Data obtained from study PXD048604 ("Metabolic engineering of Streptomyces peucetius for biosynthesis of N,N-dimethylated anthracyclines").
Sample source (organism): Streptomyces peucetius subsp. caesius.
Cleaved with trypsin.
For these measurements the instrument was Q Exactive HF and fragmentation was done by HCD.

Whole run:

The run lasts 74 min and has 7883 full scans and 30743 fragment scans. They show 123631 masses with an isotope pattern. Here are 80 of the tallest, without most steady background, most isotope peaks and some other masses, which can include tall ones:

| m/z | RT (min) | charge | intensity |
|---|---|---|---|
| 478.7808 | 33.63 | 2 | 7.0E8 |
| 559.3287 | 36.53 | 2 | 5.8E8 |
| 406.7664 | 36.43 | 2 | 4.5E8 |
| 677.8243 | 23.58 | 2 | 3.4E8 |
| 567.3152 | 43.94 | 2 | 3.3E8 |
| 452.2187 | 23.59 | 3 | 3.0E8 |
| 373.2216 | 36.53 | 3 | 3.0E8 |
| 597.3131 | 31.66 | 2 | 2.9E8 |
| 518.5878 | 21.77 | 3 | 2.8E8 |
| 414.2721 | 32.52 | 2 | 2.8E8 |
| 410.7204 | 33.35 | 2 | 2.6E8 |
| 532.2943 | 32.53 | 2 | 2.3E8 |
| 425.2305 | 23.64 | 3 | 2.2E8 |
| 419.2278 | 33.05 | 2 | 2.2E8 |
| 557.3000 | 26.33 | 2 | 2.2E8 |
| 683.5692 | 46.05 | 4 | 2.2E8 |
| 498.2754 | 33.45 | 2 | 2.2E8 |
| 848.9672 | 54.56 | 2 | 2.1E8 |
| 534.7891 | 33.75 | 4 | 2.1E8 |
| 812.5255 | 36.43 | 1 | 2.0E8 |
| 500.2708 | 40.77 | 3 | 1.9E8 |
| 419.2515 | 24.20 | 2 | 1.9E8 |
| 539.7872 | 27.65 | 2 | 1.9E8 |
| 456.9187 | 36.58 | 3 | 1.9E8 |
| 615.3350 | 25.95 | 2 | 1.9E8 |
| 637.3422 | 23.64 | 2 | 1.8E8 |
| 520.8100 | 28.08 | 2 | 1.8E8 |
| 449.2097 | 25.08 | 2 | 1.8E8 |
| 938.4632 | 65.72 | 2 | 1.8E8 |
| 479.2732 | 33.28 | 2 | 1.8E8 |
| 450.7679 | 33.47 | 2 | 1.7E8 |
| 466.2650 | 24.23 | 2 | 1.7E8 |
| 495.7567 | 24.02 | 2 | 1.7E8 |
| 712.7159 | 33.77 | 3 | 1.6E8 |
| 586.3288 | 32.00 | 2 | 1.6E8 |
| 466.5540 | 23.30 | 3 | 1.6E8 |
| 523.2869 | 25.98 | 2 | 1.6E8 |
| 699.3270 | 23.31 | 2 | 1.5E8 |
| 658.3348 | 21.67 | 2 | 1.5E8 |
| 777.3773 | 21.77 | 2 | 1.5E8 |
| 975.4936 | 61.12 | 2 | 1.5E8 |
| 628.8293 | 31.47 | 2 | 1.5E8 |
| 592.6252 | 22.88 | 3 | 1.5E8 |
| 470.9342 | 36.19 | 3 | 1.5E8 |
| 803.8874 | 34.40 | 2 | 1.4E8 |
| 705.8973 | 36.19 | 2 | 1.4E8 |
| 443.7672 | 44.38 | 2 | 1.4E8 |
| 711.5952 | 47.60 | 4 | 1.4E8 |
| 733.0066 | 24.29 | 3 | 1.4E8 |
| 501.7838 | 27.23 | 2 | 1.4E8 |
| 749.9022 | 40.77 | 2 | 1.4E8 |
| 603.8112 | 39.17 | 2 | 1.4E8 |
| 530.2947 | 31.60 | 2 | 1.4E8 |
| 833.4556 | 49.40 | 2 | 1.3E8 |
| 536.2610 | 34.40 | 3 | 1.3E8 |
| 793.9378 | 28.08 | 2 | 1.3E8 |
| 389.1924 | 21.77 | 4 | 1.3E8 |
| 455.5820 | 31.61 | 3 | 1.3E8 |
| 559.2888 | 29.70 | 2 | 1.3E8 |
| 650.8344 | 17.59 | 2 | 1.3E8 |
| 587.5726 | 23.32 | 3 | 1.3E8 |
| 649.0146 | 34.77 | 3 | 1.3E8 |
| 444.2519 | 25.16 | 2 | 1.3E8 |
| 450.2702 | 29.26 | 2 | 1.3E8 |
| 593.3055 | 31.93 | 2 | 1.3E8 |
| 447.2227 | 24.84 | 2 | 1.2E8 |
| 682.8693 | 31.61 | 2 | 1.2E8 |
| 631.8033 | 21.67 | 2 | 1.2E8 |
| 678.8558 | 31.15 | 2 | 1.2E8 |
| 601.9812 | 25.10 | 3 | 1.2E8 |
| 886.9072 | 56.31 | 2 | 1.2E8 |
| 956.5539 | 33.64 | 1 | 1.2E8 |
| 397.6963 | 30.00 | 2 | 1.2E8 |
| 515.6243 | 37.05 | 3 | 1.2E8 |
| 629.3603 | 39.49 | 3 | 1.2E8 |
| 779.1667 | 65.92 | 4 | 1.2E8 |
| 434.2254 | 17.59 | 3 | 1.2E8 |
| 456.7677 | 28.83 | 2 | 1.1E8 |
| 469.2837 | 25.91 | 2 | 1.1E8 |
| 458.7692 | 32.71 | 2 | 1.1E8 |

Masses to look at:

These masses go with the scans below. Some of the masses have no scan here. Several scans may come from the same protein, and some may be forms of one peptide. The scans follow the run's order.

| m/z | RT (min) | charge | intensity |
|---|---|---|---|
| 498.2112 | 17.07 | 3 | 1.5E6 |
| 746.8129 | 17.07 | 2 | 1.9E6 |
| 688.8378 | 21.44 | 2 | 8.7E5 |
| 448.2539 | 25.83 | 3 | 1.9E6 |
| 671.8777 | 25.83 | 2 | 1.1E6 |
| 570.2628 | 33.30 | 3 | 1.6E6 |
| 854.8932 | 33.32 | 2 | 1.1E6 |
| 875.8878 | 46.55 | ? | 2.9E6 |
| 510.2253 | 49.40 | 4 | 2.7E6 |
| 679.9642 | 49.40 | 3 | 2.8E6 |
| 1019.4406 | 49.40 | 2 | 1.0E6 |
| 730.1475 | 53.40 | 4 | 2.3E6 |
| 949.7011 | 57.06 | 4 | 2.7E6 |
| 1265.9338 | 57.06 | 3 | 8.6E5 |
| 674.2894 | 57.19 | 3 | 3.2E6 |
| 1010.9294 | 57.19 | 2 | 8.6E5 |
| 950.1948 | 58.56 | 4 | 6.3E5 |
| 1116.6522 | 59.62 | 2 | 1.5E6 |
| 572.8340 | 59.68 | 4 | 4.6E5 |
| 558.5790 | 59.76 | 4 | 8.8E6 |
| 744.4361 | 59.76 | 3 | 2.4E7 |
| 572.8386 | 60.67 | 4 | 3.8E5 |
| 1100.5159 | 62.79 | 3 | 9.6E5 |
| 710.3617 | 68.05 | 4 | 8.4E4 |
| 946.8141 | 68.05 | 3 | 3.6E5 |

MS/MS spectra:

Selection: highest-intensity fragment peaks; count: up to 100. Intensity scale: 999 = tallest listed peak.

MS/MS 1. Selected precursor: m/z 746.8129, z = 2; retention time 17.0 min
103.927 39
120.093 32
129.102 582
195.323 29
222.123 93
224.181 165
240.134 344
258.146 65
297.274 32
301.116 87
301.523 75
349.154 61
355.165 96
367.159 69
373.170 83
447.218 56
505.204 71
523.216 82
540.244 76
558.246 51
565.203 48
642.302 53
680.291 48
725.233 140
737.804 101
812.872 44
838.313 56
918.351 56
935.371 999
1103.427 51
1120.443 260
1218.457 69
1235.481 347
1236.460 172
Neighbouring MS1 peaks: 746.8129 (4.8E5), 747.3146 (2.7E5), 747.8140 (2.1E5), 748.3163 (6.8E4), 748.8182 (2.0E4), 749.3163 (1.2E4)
Top hit: EKN(deam)GQPIC(cam)RDC(cam)D (99%)
Labelled peaks:
- b2-H2O, 240.13
- b2, 258.15
- internal-N(deam)GQ, 301.12
- b3-H2O, 355.17
- b3, 373.17
- y8-H2O^2+, 523.22
- b5-H2O, 540.24
- b5, 558.25
- y4, 565.20
- internal-PIC(cam)RD, 642.30
- b11^2+, 680.29
- y5, 725.23
- precursor-H2O^2+, 737.80
- y6, 838.31
- y7-NH3, 918.35
- y7, 935.37
- y9-NH3, 1103.43
- y9, 1120.44
- y10-NH3, 1218.46
- y10, 1235.48

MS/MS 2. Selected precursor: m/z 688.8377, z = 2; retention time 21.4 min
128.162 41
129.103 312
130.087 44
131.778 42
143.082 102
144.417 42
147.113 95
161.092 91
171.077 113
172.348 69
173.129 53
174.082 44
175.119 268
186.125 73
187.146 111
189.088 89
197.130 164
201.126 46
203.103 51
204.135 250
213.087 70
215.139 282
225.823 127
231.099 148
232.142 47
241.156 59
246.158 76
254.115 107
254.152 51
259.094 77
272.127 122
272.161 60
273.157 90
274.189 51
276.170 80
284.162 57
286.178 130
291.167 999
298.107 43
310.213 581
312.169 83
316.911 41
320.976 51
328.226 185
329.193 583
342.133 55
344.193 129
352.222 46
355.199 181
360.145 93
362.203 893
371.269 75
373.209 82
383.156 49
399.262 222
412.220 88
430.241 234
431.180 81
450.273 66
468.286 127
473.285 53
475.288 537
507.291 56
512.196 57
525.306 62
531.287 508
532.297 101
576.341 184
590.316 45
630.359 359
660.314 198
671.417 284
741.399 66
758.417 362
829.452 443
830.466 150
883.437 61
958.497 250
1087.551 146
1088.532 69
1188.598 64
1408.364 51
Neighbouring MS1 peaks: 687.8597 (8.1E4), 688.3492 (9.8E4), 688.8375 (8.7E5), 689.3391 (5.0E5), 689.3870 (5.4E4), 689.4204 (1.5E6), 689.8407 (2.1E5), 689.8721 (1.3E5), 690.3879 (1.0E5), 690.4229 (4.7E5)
Top hit: TSTEEAQVTTPGR (99%)
Labelled peaks:
- a2, 161.09
- b2-H2O, 171.08
- y1, 175.12
- b2, 189.09
- y2, 232.14
- b3-H2O, 272.13
- y3-NH3, 312.17
- y3, 329.19
- y4, 430.24
- internal-TEEA, 431.18
- y5, 531.29
- y6, 630.36
- y7-NH3, 741.40
- y7, 758.42
- y8, 829.45
- y9, 958.50
- y10, 1087.55
- y11, 1188.60

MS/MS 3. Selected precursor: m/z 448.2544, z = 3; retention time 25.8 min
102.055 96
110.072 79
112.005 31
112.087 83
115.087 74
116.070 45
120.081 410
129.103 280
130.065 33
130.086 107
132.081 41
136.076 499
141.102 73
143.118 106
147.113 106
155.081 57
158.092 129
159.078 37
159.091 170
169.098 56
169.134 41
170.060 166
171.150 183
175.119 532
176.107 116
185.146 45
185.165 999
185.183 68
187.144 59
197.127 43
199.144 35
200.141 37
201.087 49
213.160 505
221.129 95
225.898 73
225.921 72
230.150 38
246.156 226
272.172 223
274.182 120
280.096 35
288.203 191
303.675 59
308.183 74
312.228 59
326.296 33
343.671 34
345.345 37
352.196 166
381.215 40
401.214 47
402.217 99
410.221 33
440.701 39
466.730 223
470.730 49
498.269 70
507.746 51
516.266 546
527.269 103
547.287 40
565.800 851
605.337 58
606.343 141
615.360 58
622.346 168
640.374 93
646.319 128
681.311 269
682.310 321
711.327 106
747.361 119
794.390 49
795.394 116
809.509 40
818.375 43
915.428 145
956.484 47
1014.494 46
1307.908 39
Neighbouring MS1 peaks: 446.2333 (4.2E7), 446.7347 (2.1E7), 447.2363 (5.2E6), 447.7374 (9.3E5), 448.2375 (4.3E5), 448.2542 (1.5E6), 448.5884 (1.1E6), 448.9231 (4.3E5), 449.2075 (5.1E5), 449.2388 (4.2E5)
Top hit: VLVVGGDRATAER (99%)
Labelled peaks:
- Imm-E, 102.06
- Imm-R-NH3, 112.09
- y1-NH3, 158.09
- internal-VV-CO, 171.15
- y1, 175.12
- a2, 185.17
- internal-VV, 199.14
- internal-AE, 201.09
- b2, 213.16
- b3, 312.23
- y6^2+, 352.20
- y9^2+, 466.73
- y10^2+, 516.27
- y5, 547.29
- y11^2+, 565.80
- y12^2+, 622.35
- y9-NH3, 915.43
- y10-NH3, 1014.49

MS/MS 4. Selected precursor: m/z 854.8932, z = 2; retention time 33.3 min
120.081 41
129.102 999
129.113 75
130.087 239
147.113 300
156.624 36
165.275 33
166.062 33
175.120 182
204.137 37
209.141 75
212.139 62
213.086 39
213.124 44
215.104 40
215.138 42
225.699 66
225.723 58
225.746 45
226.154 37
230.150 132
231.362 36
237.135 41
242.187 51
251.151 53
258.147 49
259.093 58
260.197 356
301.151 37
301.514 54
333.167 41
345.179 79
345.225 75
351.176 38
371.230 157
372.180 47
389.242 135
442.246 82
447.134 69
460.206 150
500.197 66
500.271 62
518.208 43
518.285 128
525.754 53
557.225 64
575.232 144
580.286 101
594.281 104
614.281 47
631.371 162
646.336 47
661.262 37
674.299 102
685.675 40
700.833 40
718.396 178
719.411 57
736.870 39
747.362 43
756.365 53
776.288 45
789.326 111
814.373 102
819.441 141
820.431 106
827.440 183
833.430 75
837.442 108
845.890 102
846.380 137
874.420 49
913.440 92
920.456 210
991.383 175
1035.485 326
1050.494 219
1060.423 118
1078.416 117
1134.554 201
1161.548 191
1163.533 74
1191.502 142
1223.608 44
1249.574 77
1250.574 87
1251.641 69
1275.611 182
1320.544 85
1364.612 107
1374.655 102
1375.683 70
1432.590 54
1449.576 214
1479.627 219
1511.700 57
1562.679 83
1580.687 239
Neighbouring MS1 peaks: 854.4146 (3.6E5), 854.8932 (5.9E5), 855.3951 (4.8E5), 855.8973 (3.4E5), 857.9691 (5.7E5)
Top hit: KTDDDVDSDSLEELK (99%)
Labelled peaks:
- y1-H2O, 129.10
- y1-NH3, 130.09
- y1, 147.11
- b2-H2O, 212.14
- b2-NH3, 213.12
- internal-DV, 215.10
- b2, 230.15
- y2-H2O, 242.19
- internal-EE, 259.09
- y2, 260.20
- b3, 345.18
- y3-H2O, 371.23
- internal-LEE, 372.18
- y3, 389.24
- internal-TDDD, 447.13
- b4, 460.21
- y4-H2O, 500.27
- y4, 518.29
- b5-H2O, 557.23
- b5, 575.23
- y5, 631.37
- b6, 674.30
- y6, 718.40
- b7, 789.33
- y7, 833.43
- precursor-H2O^2+, 845.89
- precursor-NH3^2+, 846.38
- y8, 920.46
- b9, 991.38
- y9, 1035.49
- b10-H2O, 1060.42
- b10, 1078.42
- y10, 1134.55
- b11, 1191.50
- y11, 1249.57
- y11 isotope, 1250.57
- b12, 1320.54
- y12, 1364.61
- b13, 1449.58
- y13, 1479.63
- b14, 1562.68
- y14, 1580.69

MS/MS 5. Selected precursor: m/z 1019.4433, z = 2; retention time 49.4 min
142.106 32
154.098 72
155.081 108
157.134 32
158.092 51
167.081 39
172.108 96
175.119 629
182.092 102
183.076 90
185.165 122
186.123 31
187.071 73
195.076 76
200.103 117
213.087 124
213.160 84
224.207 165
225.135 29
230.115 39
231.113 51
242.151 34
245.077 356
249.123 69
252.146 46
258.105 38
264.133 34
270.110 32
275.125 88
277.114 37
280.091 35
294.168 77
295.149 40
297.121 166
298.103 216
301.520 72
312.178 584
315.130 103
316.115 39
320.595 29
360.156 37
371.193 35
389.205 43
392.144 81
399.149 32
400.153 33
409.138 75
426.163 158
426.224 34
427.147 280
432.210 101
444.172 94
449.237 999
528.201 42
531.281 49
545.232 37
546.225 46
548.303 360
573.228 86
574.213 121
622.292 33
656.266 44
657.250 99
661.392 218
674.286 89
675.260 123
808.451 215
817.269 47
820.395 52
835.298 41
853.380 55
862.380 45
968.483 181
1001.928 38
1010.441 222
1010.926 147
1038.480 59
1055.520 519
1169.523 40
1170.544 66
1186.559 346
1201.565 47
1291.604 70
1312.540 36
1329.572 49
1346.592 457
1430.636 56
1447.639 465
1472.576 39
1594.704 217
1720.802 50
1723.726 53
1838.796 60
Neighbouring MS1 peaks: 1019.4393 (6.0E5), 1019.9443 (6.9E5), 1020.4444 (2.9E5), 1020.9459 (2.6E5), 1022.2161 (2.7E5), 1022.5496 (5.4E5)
Top hit: QADEFTC(cam)MSC(cam)FLVHHR (99%)
Labelled peaks:
- y1-NH3, 158.09
- a2, 172.11
- y1, 175.12
- b2-H2O, 182.09
- b2-NH3, 183.08
- internal-LV-CO, 185.17
- internal-AD, 187.07
- b2, 200.10
- internal-LV, 213.16
- internal-FT-H2O, 231.11
- internal-DE, 245.08
- internal-FT, 249.12
- internal-HH, 275.13
- y2-H2O, 294.17
- y2-NH3, 295.15
- b3-H2O, 297.12
- b3-NH3, 298.10
- y2, 312.18
- b3, 315.13
- internal-ADE, 316.12
- internal-DEF, 392.14
- b4-H2O, 426.16
- b4-NH3, 427.15
- y3-NH3, 432.21
- b4, 444.17
- y3, 449.24
- y4-NH3, 531.28
- y4, 548.30
- b5-H2O, 573.23
- b5-NH3, 574.21
- y5, 661.39
- b6-H2O, 674.29
- b6-NH3, 675.26
- y6, 808.45
- b7-NH3, 835.30
- y13-H2O^2+, 853.38
- y13^2+, 862.38
- y7, 968.48
- precursor-H2O^2+, 1010.44
- precursor-NH3^2+, 1010.93
- y8, 1055.52
- y9-NH3, 1169.52
- y9, 1186.56
- y10-NH3, 1329.57
- y10, 1346.59
- y11, 1447.64
- b12-H2O, 1472.58
- y12, 1594.70
- y14, 1838.80

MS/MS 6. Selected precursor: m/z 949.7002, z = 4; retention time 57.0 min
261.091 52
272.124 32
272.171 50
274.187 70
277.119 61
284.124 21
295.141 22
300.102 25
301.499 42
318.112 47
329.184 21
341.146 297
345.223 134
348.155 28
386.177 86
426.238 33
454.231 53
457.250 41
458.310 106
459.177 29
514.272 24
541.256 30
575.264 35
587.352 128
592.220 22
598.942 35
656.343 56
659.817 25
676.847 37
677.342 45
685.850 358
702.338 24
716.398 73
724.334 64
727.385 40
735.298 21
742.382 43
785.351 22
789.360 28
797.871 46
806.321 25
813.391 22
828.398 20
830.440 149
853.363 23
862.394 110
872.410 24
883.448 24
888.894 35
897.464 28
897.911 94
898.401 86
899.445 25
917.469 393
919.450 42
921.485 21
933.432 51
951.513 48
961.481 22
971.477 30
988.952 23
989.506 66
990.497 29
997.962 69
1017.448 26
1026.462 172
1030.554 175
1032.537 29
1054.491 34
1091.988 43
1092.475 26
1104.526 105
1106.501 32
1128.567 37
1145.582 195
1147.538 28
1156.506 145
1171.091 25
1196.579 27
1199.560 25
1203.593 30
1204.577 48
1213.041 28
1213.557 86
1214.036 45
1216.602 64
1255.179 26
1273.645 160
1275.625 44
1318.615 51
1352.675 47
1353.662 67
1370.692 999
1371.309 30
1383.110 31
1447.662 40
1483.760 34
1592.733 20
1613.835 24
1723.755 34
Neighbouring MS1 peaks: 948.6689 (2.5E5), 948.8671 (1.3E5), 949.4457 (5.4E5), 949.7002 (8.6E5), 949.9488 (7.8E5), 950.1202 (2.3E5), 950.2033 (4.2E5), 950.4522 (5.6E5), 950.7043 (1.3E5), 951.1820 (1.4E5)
Top hit: RNDKSTSTVDVDEFEAAEGMELPGADLSNEELAVR picked at isotope +1 (99%)
Labelled peaks:
- internal-ME, 261.09
- internal-EAA, 272.12
- y2, 274.19
- internal-EF, 277.12
- internal-EGM-H2O, 300.10
- internal-EGM, 318.11
- internal-PGAD, 341.15
- y3, 345.22
- internal-FEA, 348.16
- b3, 386.18
- internal-PGADL, 454.23
- y4, 458.31
- b4, 514.27
- b15^3+, 575.26
- y5, 587.35
- b16^3+, 598.94
- b12^2+, 659.82
- y13-H2O^2+, 676.85
- y13-NH3^2+, 677.34
- y13^2+, 685.85
- y6, 716.40
- b13^2+, 724.33
- y14^2+, 742.38
- b14-NH3^2+, 789.36
- b14^2+, 797.87
- y7, 830.44
- b15^2+, 862.39
- b8-H2O, 872.41
- b16-H2O^2+, 888.89
- b16^2+, 897.91
- y8-H2O, 899.45
- y8, 917.47
- b17^2+, 933.43
- b9-H2O, 971.48
- b18-H2O^2+, 988.95
- b9, 989.51
- b18^2+, 997.96
- b19-H2O^2+, 1017.45
- b19^2+, 1026.46
- y9, 1030.55
- b20^2+, 1091.99
- b10, 1104.53
- y10-NH3, 1128.57
- y10, 1145.58
- b21^2+, 1156.51
- b11, 1203.59
- b22^2+, 1213.04
- y34^3+, 1213.56
- y11, 1216.60
- y12, 1273.65
- b12, 1318.62
- y13-H2O, 1352.68
- y13-NH3, 1353.66
- y13, 1370.69
- b26^2+, 1383.11
- b13, 1447.66
- y14, 1483.76
- b15, 1723.76

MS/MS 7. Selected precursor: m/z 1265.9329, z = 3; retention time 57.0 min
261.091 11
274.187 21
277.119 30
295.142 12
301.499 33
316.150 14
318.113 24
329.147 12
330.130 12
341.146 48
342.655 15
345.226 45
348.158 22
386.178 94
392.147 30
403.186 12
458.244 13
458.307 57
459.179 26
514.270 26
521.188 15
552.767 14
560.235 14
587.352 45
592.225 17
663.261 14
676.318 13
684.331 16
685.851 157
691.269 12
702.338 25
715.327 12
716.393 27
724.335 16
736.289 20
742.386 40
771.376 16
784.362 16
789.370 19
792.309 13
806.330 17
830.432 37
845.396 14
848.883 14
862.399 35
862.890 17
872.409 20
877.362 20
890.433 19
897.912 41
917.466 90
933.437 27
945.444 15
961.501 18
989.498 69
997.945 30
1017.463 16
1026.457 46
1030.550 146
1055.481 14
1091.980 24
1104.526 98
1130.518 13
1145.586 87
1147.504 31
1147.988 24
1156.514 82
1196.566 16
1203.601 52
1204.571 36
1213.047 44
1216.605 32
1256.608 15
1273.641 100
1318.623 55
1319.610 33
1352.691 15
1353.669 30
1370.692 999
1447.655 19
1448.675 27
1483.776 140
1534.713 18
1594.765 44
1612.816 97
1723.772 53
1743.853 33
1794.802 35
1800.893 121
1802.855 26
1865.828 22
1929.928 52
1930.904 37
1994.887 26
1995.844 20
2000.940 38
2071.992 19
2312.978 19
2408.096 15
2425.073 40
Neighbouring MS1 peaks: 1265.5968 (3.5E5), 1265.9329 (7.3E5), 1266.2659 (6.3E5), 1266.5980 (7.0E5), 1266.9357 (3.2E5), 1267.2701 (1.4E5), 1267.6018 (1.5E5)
Top hit: RNDKSTSTVDVDEFEAAEGMELPGADLSNEELAVR picked at isotope +1 (99%)
Labelled peaks:
- internal-ME, 261.09
- y2, 274.19
- internal-EF, 277.12
- internal-TVD, 316.15
- internal-EGM, 318.11
- internal-AAEG, 329.15
- internal-DVD, 330.13
- internal-PGAD, 341.15
- y3, 345.23
- b3, 386.18
- internal-DEF, 392.15
- y4, 458.31
- b4, 514.27
- internal-DEFE, 521.19
- b10^2+, 552.77
- y5, 587.35
- b6-H2O, 684.33
- y13^2+, 685.85
- b13-H2O^2+, 715.33
- y6, 716.39
- b13^2+, 724.34
- y14^2+, 742.39
- b7-H2O, 771.38
- b7, 789.37
- y7, 830.43
- b15^2+, 862.40
- b8-H2O, 872.41
- b8, 890.43
- b16^2+, 897.91
- y8, 917.47
- b17^2+, 933.44
- a9, 961.50
- b9, 989.50
- b18^2+, 997.95
- b19-H2O^2+, 1017.46
- b19^2+, 1026.46
- y9, 1030.55
- b20^2+, 1091.98
- b10, 1104.53
- y10, 1145.59
- b21-H2O^2+, 1147.50
- b21-NH3^2+, 1147.99
- b21^2+, 1156.51
- b11, 1203.60
- b22^2+, 1213.05
- y11, 1216.61
- y12-NH3, 1256.61
- y12, 1273.64
- b12, 1318.62
- y13-H2O, 1352.69
- y13-NH3, 1353.67
- y13, 1370.69
- b13, 1447.66
- y14, 1483.78
- y15, 1612.82
- b15, 1723.77
- y16, 1743.85
- b16, 1794.80
- y17, 1800.89
- b17, 1865.83
- y18, 1929.93
- b18, 1994.89
- y19, 2000.94
- y20, 2071.99
- b22-NH3, 2408.10
- b22, 2425.07

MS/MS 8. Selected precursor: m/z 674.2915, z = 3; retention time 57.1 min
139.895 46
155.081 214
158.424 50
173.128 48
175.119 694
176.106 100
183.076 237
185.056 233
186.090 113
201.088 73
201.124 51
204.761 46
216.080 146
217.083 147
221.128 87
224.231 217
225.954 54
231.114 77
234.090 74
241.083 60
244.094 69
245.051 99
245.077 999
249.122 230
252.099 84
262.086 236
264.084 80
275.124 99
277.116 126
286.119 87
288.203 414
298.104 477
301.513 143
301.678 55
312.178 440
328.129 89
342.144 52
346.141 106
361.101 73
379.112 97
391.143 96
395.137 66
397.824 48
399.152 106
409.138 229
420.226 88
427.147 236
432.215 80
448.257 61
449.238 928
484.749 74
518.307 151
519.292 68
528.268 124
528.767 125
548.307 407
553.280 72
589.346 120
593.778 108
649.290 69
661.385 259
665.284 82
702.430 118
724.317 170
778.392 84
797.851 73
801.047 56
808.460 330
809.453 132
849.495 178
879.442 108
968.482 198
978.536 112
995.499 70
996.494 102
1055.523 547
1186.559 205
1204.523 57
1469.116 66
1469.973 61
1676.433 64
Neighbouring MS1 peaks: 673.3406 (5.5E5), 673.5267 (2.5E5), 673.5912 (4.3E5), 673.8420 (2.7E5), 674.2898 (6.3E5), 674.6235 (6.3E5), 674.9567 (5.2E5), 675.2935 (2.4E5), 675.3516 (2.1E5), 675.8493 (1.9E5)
Compared with scan 5, this peptide measures about 17.02 Da lighter. Shared peaks include that scan's y2, y3, y4, y5, y6, y7, y8 and y9. Shifted by that mass: scan 5's b3 to 298.10, b4 to 427.15.
Top hit: (pyro)-QADEFTC(cam)MSC(cam)FLVHHR (99%)
Labelled peaks:
- a2, 155.08
- y1, 175.12
- b2, 183.08
- internal-DE-CO, 217.08
- internal-FT-CO, 221.13
- internal-FT-H2O, 231.11
- internal-TC(cam)-CO, 234.09
- internal-DE, 245.08
- internal-FT, 249.12
- internal-TC(cam), 262.09
- internal-HH, 275.12
- internal-EF, 277.12
- b3, 298.10
- y2, 312.18
- internal-C(cam)MS-H2O, 361.10
- internal-C(cam)MS, 379.11
- internal-SC(cam)F, 395.14
- a4, 399.15
- b4-H2O, 409.14
- b4, 427.15
- y3-NH3, 432.22
- y3, 449.24
- y7^2+, 484.75
- y8^2+, 528.27
- y8^2+ isotope, 528.77
- y4, 548.31
- y9^2+, 593.78
- y5, 661.39
- y10-NH3^2+, 665.28
- y11^2+, 724.32
- y12^2+, 797.85
- y6, 808.46
- y7, 968.48
- y8, 1055.52
- y9, 1186.56

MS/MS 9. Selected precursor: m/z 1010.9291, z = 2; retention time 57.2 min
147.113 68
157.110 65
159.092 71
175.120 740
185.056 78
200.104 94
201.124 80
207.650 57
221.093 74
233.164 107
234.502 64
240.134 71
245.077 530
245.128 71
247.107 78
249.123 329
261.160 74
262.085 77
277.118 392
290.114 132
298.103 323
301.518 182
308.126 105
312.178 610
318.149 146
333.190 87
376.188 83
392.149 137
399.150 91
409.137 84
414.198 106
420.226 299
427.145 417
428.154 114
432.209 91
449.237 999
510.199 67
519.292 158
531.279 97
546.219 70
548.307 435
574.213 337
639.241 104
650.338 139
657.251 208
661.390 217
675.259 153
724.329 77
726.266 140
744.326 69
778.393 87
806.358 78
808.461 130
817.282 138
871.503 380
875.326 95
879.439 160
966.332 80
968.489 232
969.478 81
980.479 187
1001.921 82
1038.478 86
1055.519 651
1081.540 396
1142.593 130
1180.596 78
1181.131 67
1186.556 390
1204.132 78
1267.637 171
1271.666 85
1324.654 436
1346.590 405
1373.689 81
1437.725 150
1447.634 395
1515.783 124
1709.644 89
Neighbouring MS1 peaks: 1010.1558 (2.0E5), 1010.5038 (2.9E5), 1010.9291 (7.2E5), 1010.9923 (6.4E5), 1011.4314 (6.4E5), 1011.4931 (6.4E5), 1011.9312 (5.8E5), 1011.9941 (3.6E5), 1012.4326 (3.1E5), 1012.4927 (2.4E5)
The same neutral mass as scan 8, in a different charge state and at about the same time. The peaks in common include scan 8's y3, y4, y5, y6, y7, y8, y9 and y11^2+.
Top hit: (pyro)-QADEFTC(cam)MSC(cam)FLVHHR (99%)
Labelled peaks:
- y1-H2O, 157.11
- y1, 175.12
- internal-FL-CO, 233.16
- internal-DE, 245.08
- internal-FT, 249.12
- internal-FL, 261.16
- internal-TC(cam), 262.09
- b3, 298.10
- y2, 312.18
- a4, 399.15
- b4-H2O, 409.14
- b4, 427.15
- y3-NH3, 432.21
- y3, 449.24
- y4-NH3, 531.28
- a5, 546.22
- y4, 548.31
- b5, 574.21
- b6-H2O, 657.25
- y5, 661.39
- b6, 675.26
- y11^2+, 724.33
- y6, 808.46
- b7-H2O, 817.28
- b8, 966.33
- y7, 968.49
- precursor-H2O^2+, 1001.92
- y8, 1055.52
- y9, 1186.56
- y10, 1346.59
- y11, 1447.63
Probable co-eluting peptide: FEYGSLGSVTTTGAMVSWK (2+, m/z 1010.99): y1 147.11, b2 277.12, y2 333.19, y3 420.23, y4 519.29, y7 778.39, y8 879.44, y10 1081.54, y11 1180.60, y12 1267.64, y13 1324.65

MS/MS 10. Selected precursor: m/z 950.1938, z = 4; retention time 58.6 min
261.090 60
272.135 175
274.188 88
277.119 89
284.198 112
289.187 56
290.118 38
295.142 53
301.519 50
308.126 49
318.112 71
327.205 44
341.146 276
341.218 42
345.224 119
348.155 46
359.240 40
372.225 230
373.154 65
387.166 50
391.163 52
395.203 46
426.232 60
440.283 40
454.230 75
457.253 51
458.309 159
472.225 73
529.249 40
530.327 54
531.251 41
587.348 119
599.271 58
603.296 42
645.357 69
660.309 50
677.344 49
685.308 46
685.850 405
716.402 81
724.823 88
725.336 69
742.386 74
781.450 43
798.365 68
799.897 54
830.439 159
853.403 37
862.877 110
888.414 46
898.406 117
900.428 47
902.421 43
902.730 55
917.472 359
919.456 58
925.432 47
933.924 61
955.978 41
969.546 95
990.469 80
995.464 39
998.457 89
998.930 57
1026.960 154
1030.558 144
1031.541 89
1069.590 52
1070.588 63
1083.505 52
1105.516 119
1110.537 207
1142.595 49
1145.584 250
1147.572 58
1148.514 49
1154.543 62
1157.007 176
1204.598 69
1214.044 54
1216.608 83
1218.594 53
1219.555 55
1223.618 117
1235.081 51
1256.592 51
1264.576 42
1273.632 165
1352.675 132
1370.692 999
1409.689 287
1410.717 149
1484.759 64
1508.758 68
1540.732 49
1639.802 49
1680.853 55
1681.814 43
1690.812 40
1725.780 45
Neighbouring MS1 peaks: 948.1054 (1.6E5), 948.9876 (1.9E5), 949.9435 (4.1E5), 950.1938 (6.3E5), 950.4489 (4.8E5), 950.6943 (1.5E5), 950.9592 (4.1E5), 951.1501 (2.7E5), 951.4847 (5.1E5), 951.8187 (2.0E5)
Top hit: RN(deam)DKSTSTVDVDEFEAAEGMELPGADLSNEELAVR picked at isotope +2 (90%)
Labelled peaks:
- internal-ME, 261.09
- b2, 272.14
- y2, 274.19
- internal-EF, 277.12
- internal-LAV, 284.20
- internal-EGM, 318.11
- internal-PGAD, 341.15
- y3, 345.22
- internal-FEA, 348.16
- b3, 387.17
- internal-PGADL, 454.23
- y4, 458.31
- y5, 587.35
- b16^3+, 599.27
- b12^2+, 660.31
- y13-NH3^2+, 677.34
- y13^2+, 685.85
- y6, 716.40
- b13^2+, 724.82
- y14^2+, 742.39
- b14^2+, 798.37
- y7, 830.44
- b15^2+, 862.88
- b16^2+, 898.41
- y8-NH3, 900.43
- y8, 917.47
- b17^2+, 933.92
- b9, 990.47
- b18^2+, 998.46
- b19^2+, 1026.96
- y9, 1030.56
- b10, 1105.52
- y10, 1145.58
- b21^2+, 1157.01
- b11, 1204.60
- y11, 1216.61
- y12-NH3, 1256.59
- y12, 1273.63
- y13-H2O, 1352.68
- y13, 1370.69

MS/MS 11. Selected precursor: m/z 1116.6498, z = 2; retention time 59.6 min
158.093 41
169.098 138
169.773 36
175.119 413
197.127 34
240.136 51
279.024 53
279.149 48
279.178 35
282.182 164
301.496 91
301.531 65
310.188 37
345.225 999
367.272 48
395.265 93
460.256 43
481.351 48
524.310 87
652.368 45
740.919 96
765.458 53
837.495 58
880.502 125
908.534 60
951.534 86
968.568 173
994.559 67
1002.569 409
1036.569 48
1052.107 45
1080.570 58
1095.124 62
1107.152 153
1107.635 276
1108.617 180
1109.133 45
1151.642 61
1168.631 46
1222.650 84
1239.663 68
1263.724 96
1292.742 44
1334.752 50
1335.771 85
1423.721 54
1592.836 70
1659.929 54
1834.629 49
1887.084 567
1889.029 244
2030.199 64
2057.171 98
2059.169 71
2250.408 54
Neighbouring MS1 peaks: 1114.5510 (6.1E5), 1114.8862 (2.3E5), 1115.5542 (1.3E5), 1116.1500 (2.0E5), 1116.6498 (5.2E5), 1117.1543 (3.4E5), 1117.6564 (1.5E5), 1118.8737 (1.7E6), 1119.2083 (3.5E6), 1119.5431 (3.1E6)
Top hit: KVPALIEQLAAEAPARIDAVR picked at isotope +1 (99%)
Labelled peaks:
- y1-NH3, 158.09
- internal-PA, 169.10
- y1, 175.12
- internal-VP, 197.13
- internal-APA, 240.14
- internal-PAL, 282.18
- y3, 345.23
- internal-PALI, 395.27
- y4, 460.26
- internal-PALIE, 524.31
- internal-PALIEQ, 652.37
- y14^2+, 740.92
- y8-NH3, 880.50
- y9-NH3, 951.53
- y9, 968.57
- y19^2+, 1002.57
- y20^2+, 1052.11
- y10-NH3, 1080.57
- precursor-H2O^2+, 1107.15
- precursor-NH3^2+, 1107.64
- y11, 1168.63
- y12-NH3, 1222.65
- y12, 1239.66
- b12, 1263.72
- b13, 1334.75
- y15-NH3, 1592.84
- b18, 1887.08
- y18-H2O, 1889.03
- b20, 2057.17

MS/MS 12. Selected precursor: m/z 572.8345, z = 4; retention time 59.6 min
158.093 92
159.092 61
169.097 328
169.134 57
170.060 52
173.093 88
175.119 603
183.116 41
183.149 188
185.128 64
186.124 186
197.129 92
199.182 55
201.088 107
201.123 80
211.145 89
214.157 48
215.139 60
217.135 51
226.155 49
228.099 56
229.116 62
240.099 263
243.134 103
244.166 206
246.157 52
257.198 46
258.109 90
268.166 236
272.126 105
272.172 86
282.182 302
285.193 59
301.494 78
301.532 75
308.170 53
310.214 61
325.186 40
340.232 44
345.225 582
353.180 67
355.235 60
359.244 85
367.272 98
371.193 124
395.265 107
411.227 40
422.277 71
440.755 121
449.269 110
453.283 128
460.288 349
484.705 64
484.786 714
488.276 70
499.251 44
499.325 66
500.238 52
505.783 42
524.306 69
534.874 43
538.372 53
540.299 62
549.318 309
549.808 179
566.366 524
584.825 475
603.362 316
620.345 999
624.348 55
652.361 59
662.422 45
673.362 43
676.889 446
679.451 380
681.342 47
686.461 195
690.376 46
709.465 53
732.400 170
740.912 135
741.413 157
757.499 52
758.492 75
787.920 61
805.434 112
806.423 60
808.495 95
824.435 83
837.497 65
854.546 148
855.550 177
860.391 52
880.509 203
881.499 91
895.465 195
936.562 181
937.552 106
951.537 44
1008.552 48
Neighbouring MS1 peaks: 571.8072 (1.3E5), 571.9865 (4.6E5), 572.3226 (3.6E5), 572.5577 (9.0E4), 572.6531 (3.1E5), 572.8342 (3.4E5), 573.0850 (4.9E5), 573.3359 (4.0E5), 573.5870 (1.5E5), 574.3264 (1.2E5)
Top hit: K(cam)VPALIEQLAAEAPARIDAVR (65%) or (cam)-KVPALIEQLAAEAPARIDAVR (25%)
Same sequence; the site is what is uncertain.
Labelled peaks (best match):
- y1-NH3, 158.09
- internal-PA, 169.10
- internal-VP-CO, 169.13
- internal-AE-CO, 173.09
- y1, 175.12
- b3-NH3^2+, 183.12
- internal-AL, 185.13
- internal-VP, 197.13
- internal-AE, 201.09
- internal-ID-CO, 201.12
- internal-IE-CO, 215.14
- internal-ID, 229.12
- internal-EQ-H2O, 240.10
- internal-IE, 243.13
- a2, 257.20
- internal-EQ, 258.11
- b2-NH3, 268.17
- internal-AAE, 272.13
- internal-PAL, 282.18
- b2, 285.19
- b6^2+, 340.23
- y3, 345.23
- internal-IEQ-H2O, 353.18
- internal-IEQ, 371.19
- internal-PALI, 395.27
- y8-NH3^2+, 440.76
- y8^2+, 449.27
- b4, 453.28
- y9^2+, 484.79
- internal-PALIE, 524.31
- a5, 538.37
- y10-H2O^2+, 540.30
- b5, 566.37
- y11^2+, 584.83
- y12^2+, 620.35
- internal-PARIDA, 624.35
- b12-NH3^2+, 652.36
- b6-NH3, 662.42
- y13^2+, 676.89
- b6, 679.45
- y14-NH3^2+, 732.40
- y14^2+, 740.91
- y14^2+ isotope, 741.41
- y15^2+, 805.43
- b7, 808.50
- y8-NH3, 880.51
- y9-NH3, 951.54

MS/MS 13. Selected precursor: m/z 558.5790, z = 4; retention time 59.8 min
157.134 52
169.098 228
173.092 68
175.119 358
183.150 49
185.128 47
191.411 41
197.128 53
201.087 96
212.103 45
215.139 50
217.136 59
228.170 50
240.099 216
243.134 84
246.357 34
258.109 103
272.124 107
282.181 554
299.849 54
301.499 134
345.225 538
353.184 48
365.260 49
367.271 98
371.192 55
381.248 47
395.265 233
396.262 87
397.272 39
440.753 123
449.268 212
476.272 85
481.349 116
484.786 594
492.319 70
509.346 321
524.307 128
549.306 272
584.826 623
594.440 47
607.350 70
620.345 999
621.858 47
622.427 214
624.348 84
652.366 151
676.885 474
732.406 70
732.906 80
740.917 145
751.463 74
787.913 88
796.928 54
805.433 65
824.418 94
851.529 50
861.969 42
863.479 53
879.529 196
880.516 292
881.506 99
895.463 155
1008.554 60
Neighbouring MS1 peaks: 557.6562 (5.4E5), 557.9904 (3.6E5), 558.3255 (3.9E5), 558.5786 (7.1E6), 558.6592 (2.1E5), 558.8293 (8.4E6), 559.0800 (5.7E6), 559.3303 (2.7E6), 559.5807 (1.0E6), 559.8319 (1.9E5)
Top hit: KVPALIEQLAAEAPARIDAVR (99%)
Labelled peaks:
- internal-AL-CO, 157.13
- internal-PA, 169.10
- internal-AE-CO, 173.09
- y1, 175.12
- internal-AL, 185.13
- internal-VP, 197.13
- internal-AE, 201.09
- internal-IE-CO, 215.14
- b2, 228.17
- internal-EQ-H2O, 240.10
- internal-IE, 243.13
- internal-EQ, 258.11
- internal-AAE, 272.12
- internal-PAL, 282.18
- y8^3+, 299.85
- y3, 345.23
- internal-IEQ-H2O, 353.18
- internal-IEQ, 371.19
- internal-VPAL, 381.25
- internal-PALI, 395.27
- b4, 396.26
- y8-NH3^2+, 440.75
- y8^2+, 449.27
- y9-NH3^2+, 476.27
- a5, 481.35
- y9^2+, 484.79
- b5-NH3, 492.32
- b5, 509.35
- internal-PALIE, 524.31
- y10^2+, 549.31
- y11^2+, 584.83
- y12^2+, 620.35
- b6, 622.43
- internal-PARIDA, 624.35
- internal-PALIEQ, 652.37
- y13^2+, 676.89
- y14-NH3^2+, 732.41
- y14-NH3^2+ isotope, 732.91
- y14^2+, 740.92
- b7, 751.46
- y15-NH3^2+, 796.93
- y15^2+, 805.43
- y16^2+, 861.97
- b8, 879.53

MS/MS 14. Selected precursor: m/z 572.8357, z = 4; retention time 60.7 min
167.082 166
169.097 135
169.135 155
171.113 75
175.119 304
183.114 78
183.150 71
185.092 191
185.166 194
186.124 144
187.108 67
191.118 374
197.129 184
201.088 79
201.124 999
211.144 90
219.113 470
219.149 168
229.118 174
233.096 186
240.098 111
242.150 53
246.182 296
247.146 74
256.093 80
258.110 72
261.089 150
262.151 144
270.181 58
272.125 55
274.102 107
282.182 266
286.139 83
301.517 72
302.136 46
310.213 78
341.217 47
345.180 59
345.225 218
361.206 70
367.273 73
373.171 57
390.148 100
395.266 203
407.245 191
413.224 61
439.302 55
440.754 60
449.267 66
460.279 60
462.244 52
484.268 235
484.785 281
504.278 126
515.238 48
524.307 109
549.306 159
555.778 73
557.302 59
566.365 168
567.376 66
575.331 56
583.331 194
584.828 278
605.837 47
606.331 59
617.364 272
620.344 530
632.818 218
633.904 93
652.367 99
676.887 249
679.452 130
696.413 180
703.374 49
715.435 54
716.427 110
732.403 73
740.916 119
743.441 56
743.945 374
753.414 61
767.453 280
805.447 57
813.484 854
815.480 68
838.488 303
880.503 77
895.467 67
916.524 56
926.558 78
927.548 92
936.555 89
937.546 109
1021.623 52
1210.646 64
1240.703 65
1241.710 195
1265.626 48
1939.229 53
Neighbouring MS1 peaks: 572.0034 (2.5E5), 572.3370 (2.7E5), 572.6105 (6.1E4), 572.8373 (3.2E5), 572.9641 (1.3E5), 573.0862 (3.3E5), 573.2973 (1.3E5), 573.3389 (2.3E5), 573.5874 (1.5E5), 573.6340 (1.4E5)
Compared with scan 13, the neutral mass is about 57.03 Da heavier. Shared peaks include that scan's y3, y8^2+, y9^2+, y10^2+, y11^2+, y12^2+, y13^2+ and y14^2+. Shifted by that mass: that scan's b5 to 566.37, b6 to 679.45, b8 to 936.56.
Top hit: K(cam)VPALIEQLAAEAPARIDAVR (55%) or (cam)-KVPALIEQLAAEAPARIDAVR (35%)
Same sequence; the site is what is uncertain.
Labelled peaks (best match):
- y1, 175.12
- b3-NH3^2+, 183.11
- internal-AAE, 272.13
- internal-PAL, 282.18
- internal-DAV, 286.14
- y3, 345.23
- internal-PALI, 395.27
- y8-NH3^2+, 440.75
- y8^2+, 449.27
- y9^2+, 484.79
- internal-PALIE, 524.31
- y10^2+, 549.31
- b5, 566.37
- y11^2+, 584.83
- y12^2+, 620.34
- b12-NH3^2+, 652.37
- y13^2+, 676.89
- b6, 679.45
- y14-NH3^2+, 732.40
- y14^2+, 740.92
- y8-NH3, 880.50
- b8, 936.56

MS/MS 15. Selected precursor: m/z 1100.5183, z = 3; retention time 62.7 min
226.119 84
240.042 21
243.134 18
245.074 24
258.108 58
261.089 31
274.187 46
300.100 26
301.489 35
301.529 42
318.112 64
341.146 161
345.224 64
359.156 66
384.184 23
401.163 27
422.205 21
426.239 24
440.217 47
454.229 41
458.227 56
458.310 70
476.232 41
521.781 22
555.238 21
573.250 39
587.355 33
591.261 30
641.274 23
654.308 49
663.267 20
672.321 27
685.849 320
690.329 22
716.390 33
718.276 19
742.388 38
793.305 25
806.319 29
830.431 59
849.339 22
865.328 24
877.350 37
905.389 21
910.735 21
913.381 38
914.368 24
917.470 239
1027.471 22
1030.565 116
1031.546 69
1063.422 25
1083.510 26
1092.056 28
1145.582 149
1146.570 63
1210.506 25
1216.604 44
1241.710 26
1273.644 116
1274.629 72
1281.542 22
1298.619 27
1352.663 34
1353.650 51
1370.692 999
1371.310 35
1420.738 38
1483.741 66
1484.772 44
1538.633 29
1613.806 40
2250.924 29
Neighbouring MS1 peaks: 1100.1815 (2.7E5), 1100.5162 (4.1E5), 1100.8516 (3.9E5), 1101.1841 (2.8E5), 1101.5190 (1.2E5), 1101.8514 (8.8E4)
Top hit: STSTVDVDEFEAAEGM(ox)ELPGADLSNEELAVR picked at isotope +2 (90%)
Labelled peaks:
- internal-PGA, 226.12
- internal-EL, 243.13
- internal-DE, 245.07
- b3-H2O, 258.11
- y2, 274.19
- internal-PGAD, 341.15
- y3, 345.22
- b4-H2O, 359.16
- internal-EAAE, 401.16
- internal-PGADL, 454.23
- b5-H2O, 458.23
- y4, 458.31
- b5, 476.23
- b6-H2O, 573.25
- y5, 587.36
- b6, 591.26
- b7-H2O, 672.32
- y13^2+, 685.85
- b7, 690.33
- y6, 716.39
- y14^2+, 742.39
- y7, 830.43
- y8, 917.47
- y9, 1030.57
- y10, 1145.58
- b11, 1210.51
- y11, 1216.60
- y12, 1273.64
- b12, 1281.54
- y13-H2O, 1352.66
- y13-NH3, 1353.65
- y13, 1370.69
- b15, 1538.63

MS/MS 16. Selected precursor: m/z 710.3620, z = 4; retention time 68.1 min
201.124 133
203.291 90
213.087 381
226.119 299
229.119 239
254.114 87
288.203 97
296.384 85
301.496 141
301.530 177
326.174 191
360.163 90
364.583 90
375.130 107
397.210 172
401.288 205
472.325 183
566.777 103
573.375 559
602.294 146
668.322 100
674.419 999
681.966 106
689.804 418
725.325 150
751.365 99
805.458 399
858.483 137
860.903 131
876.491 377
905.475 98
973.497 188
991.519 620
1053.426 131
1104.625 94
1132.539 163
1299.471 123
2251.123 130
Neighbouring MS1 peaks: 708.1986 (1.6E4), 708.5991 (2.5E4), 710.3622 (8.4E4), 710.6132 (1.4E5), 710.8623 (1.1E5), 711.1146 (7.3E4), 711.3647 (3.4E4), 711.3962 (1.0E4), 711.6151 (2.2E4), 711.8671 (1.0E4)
Top hit: ATAPDLAEAAGHAAQMDLLDAMTTALLR (90%)
Labelled peaks:
- internal-DL-CO, 201.12
- internal-PD, 213.09
- b3-H2O, 226.12
- internal-DL, 229.12
- y2, 288.20
- internal-QMD, 375.13
- internal-APDL, 397.21
- y3, 401.29
- y4, 472.33
- y5, 573.38
- y6, 674.42
- b8-H2O, 751.37
- y7, 805.46
- y8-H2O, 858.48
- y8, 876.49
- y9-H2O, 973.50
- y9, 991.52
- y10, 1104.63

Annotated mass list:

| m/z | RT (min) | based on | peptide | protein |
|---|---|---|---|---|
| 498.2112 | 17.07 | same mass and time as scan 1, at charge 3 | EKN(deam)GQPIC(cam)RDC(cam)D | DUF4193 domain-containing protein (A0ABY6IGF3) |
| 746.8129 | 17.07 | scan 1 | EKN(deam)GQPIC(cam)RDC(cam)D | DUF4193 domain-containing protein (A0ABY6IGF3) |
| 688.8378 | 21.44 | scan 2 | TSTEEAQVTTPGR | - |
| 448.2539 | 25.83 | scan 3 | VLVVGGDRATAER | - |
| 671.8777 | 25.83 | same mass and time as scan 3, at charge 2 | VLVVGGDRATAER | - |
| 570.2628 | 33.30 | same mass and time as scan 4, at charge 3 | KTDDDVDSDSLEELK | DUF4193 domain-containing protein (A0ABY6IGF3) |
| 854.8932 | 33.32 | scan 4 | KTDDDVDSDSLEELK | DUF4193 domain-containing protein (A0ABY6IGF3) |
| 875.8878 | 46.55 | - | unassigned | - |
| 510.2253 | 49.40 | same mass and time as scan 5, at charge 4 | QADEFTC(cam)MSC(cam)FLVHHR | DUF4193 domain-containing protein (A0ABY6IGF3) |
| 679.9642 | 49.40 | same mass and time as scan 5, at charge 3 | QADEFTC(cam)MSC(cam)FLVHHR | DUF4193 domain-containing protein (A0ABY6IGF3) |
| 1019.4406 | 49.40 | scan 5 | QADEFTC(cam)MSC(cam)FLVHHR | DUF4193 domain-containing protein (A0ABY6IGF3) |
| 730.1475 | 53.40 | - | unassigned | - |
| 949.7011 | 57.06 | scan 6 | RNDKSTSTVDVDEFEAAEGMELPGADLSNEELAVR picked at isotope +1 | DUF4193 domain-containing protein (A0ABY6IGF3) |
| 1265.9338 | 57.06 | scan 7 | RNDKSTSTVDVDEFEAAEGMELPGADLSNEELAVR picked at isotope +1 | DUF4193 domain-containing protein (A0ABY6IGF3) |
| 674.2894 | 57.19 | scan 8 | (pyro)-QADEFTC(cam)MSC(cam)FLVHHR | DUF4193 domain-containing protein (A0ABY6IGF3) |
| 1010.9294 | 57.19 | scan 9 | (pyro)-QADEFTC(cam)MSC(cam)FLVHHR | DUF4193 domain-containing protein (A0ABY6IGF3) |
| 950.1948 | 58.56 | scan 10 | RN(deam)DKSTSTVDVDEFEAAEGMELPGADLSNEELAVR picked at isotope +2 | DUF4193 domain-containing protein (A0ABY6IGF3) |
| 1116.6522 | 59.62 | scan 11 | KVPALIEQLAAEAPARIDAVR picked at isotope +1 | - |
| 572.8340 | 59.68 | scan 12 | K(cam)VPALIEQLAAEAPARIDAVR (site uncertain) | - |
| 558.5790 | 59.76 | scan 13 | KVPALIEQLAAEAPARIDAVR | - |
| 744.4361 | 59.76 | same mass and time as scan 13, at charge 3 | KVPALIEQLAAEAPARIDAVR | - |
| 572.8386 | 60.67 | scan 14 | K(cam)VPALIEQLAAEAPARIDAVR (site uncertain) | - |
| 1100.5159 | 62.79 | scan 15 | STSTVDVDEFEAAEGM(ox)ELPGADLSNEELAVR picked at isotope +2 | DUF4193 domain-containing protein (A0ABY6IGF3) |
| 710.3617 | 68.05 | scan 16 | ATAPDLAEAAGHAAQMDLLDAMTTALLR | - |
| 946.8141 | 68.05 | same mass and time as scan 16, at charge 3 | ATAPDLAEAAGHAAQMDLLDAMTTALLR | - |

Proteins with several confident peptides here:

- Scans 1, 4, 5, 6, 7, 8, 9, 10 and 15: 5 peptides of DUF4193 domain-containing protein (OGH68_27990, A0ABY6IGF3). These scans cover residues 10-24, 27-61, 66-81 and 87-98 of its 98 residues.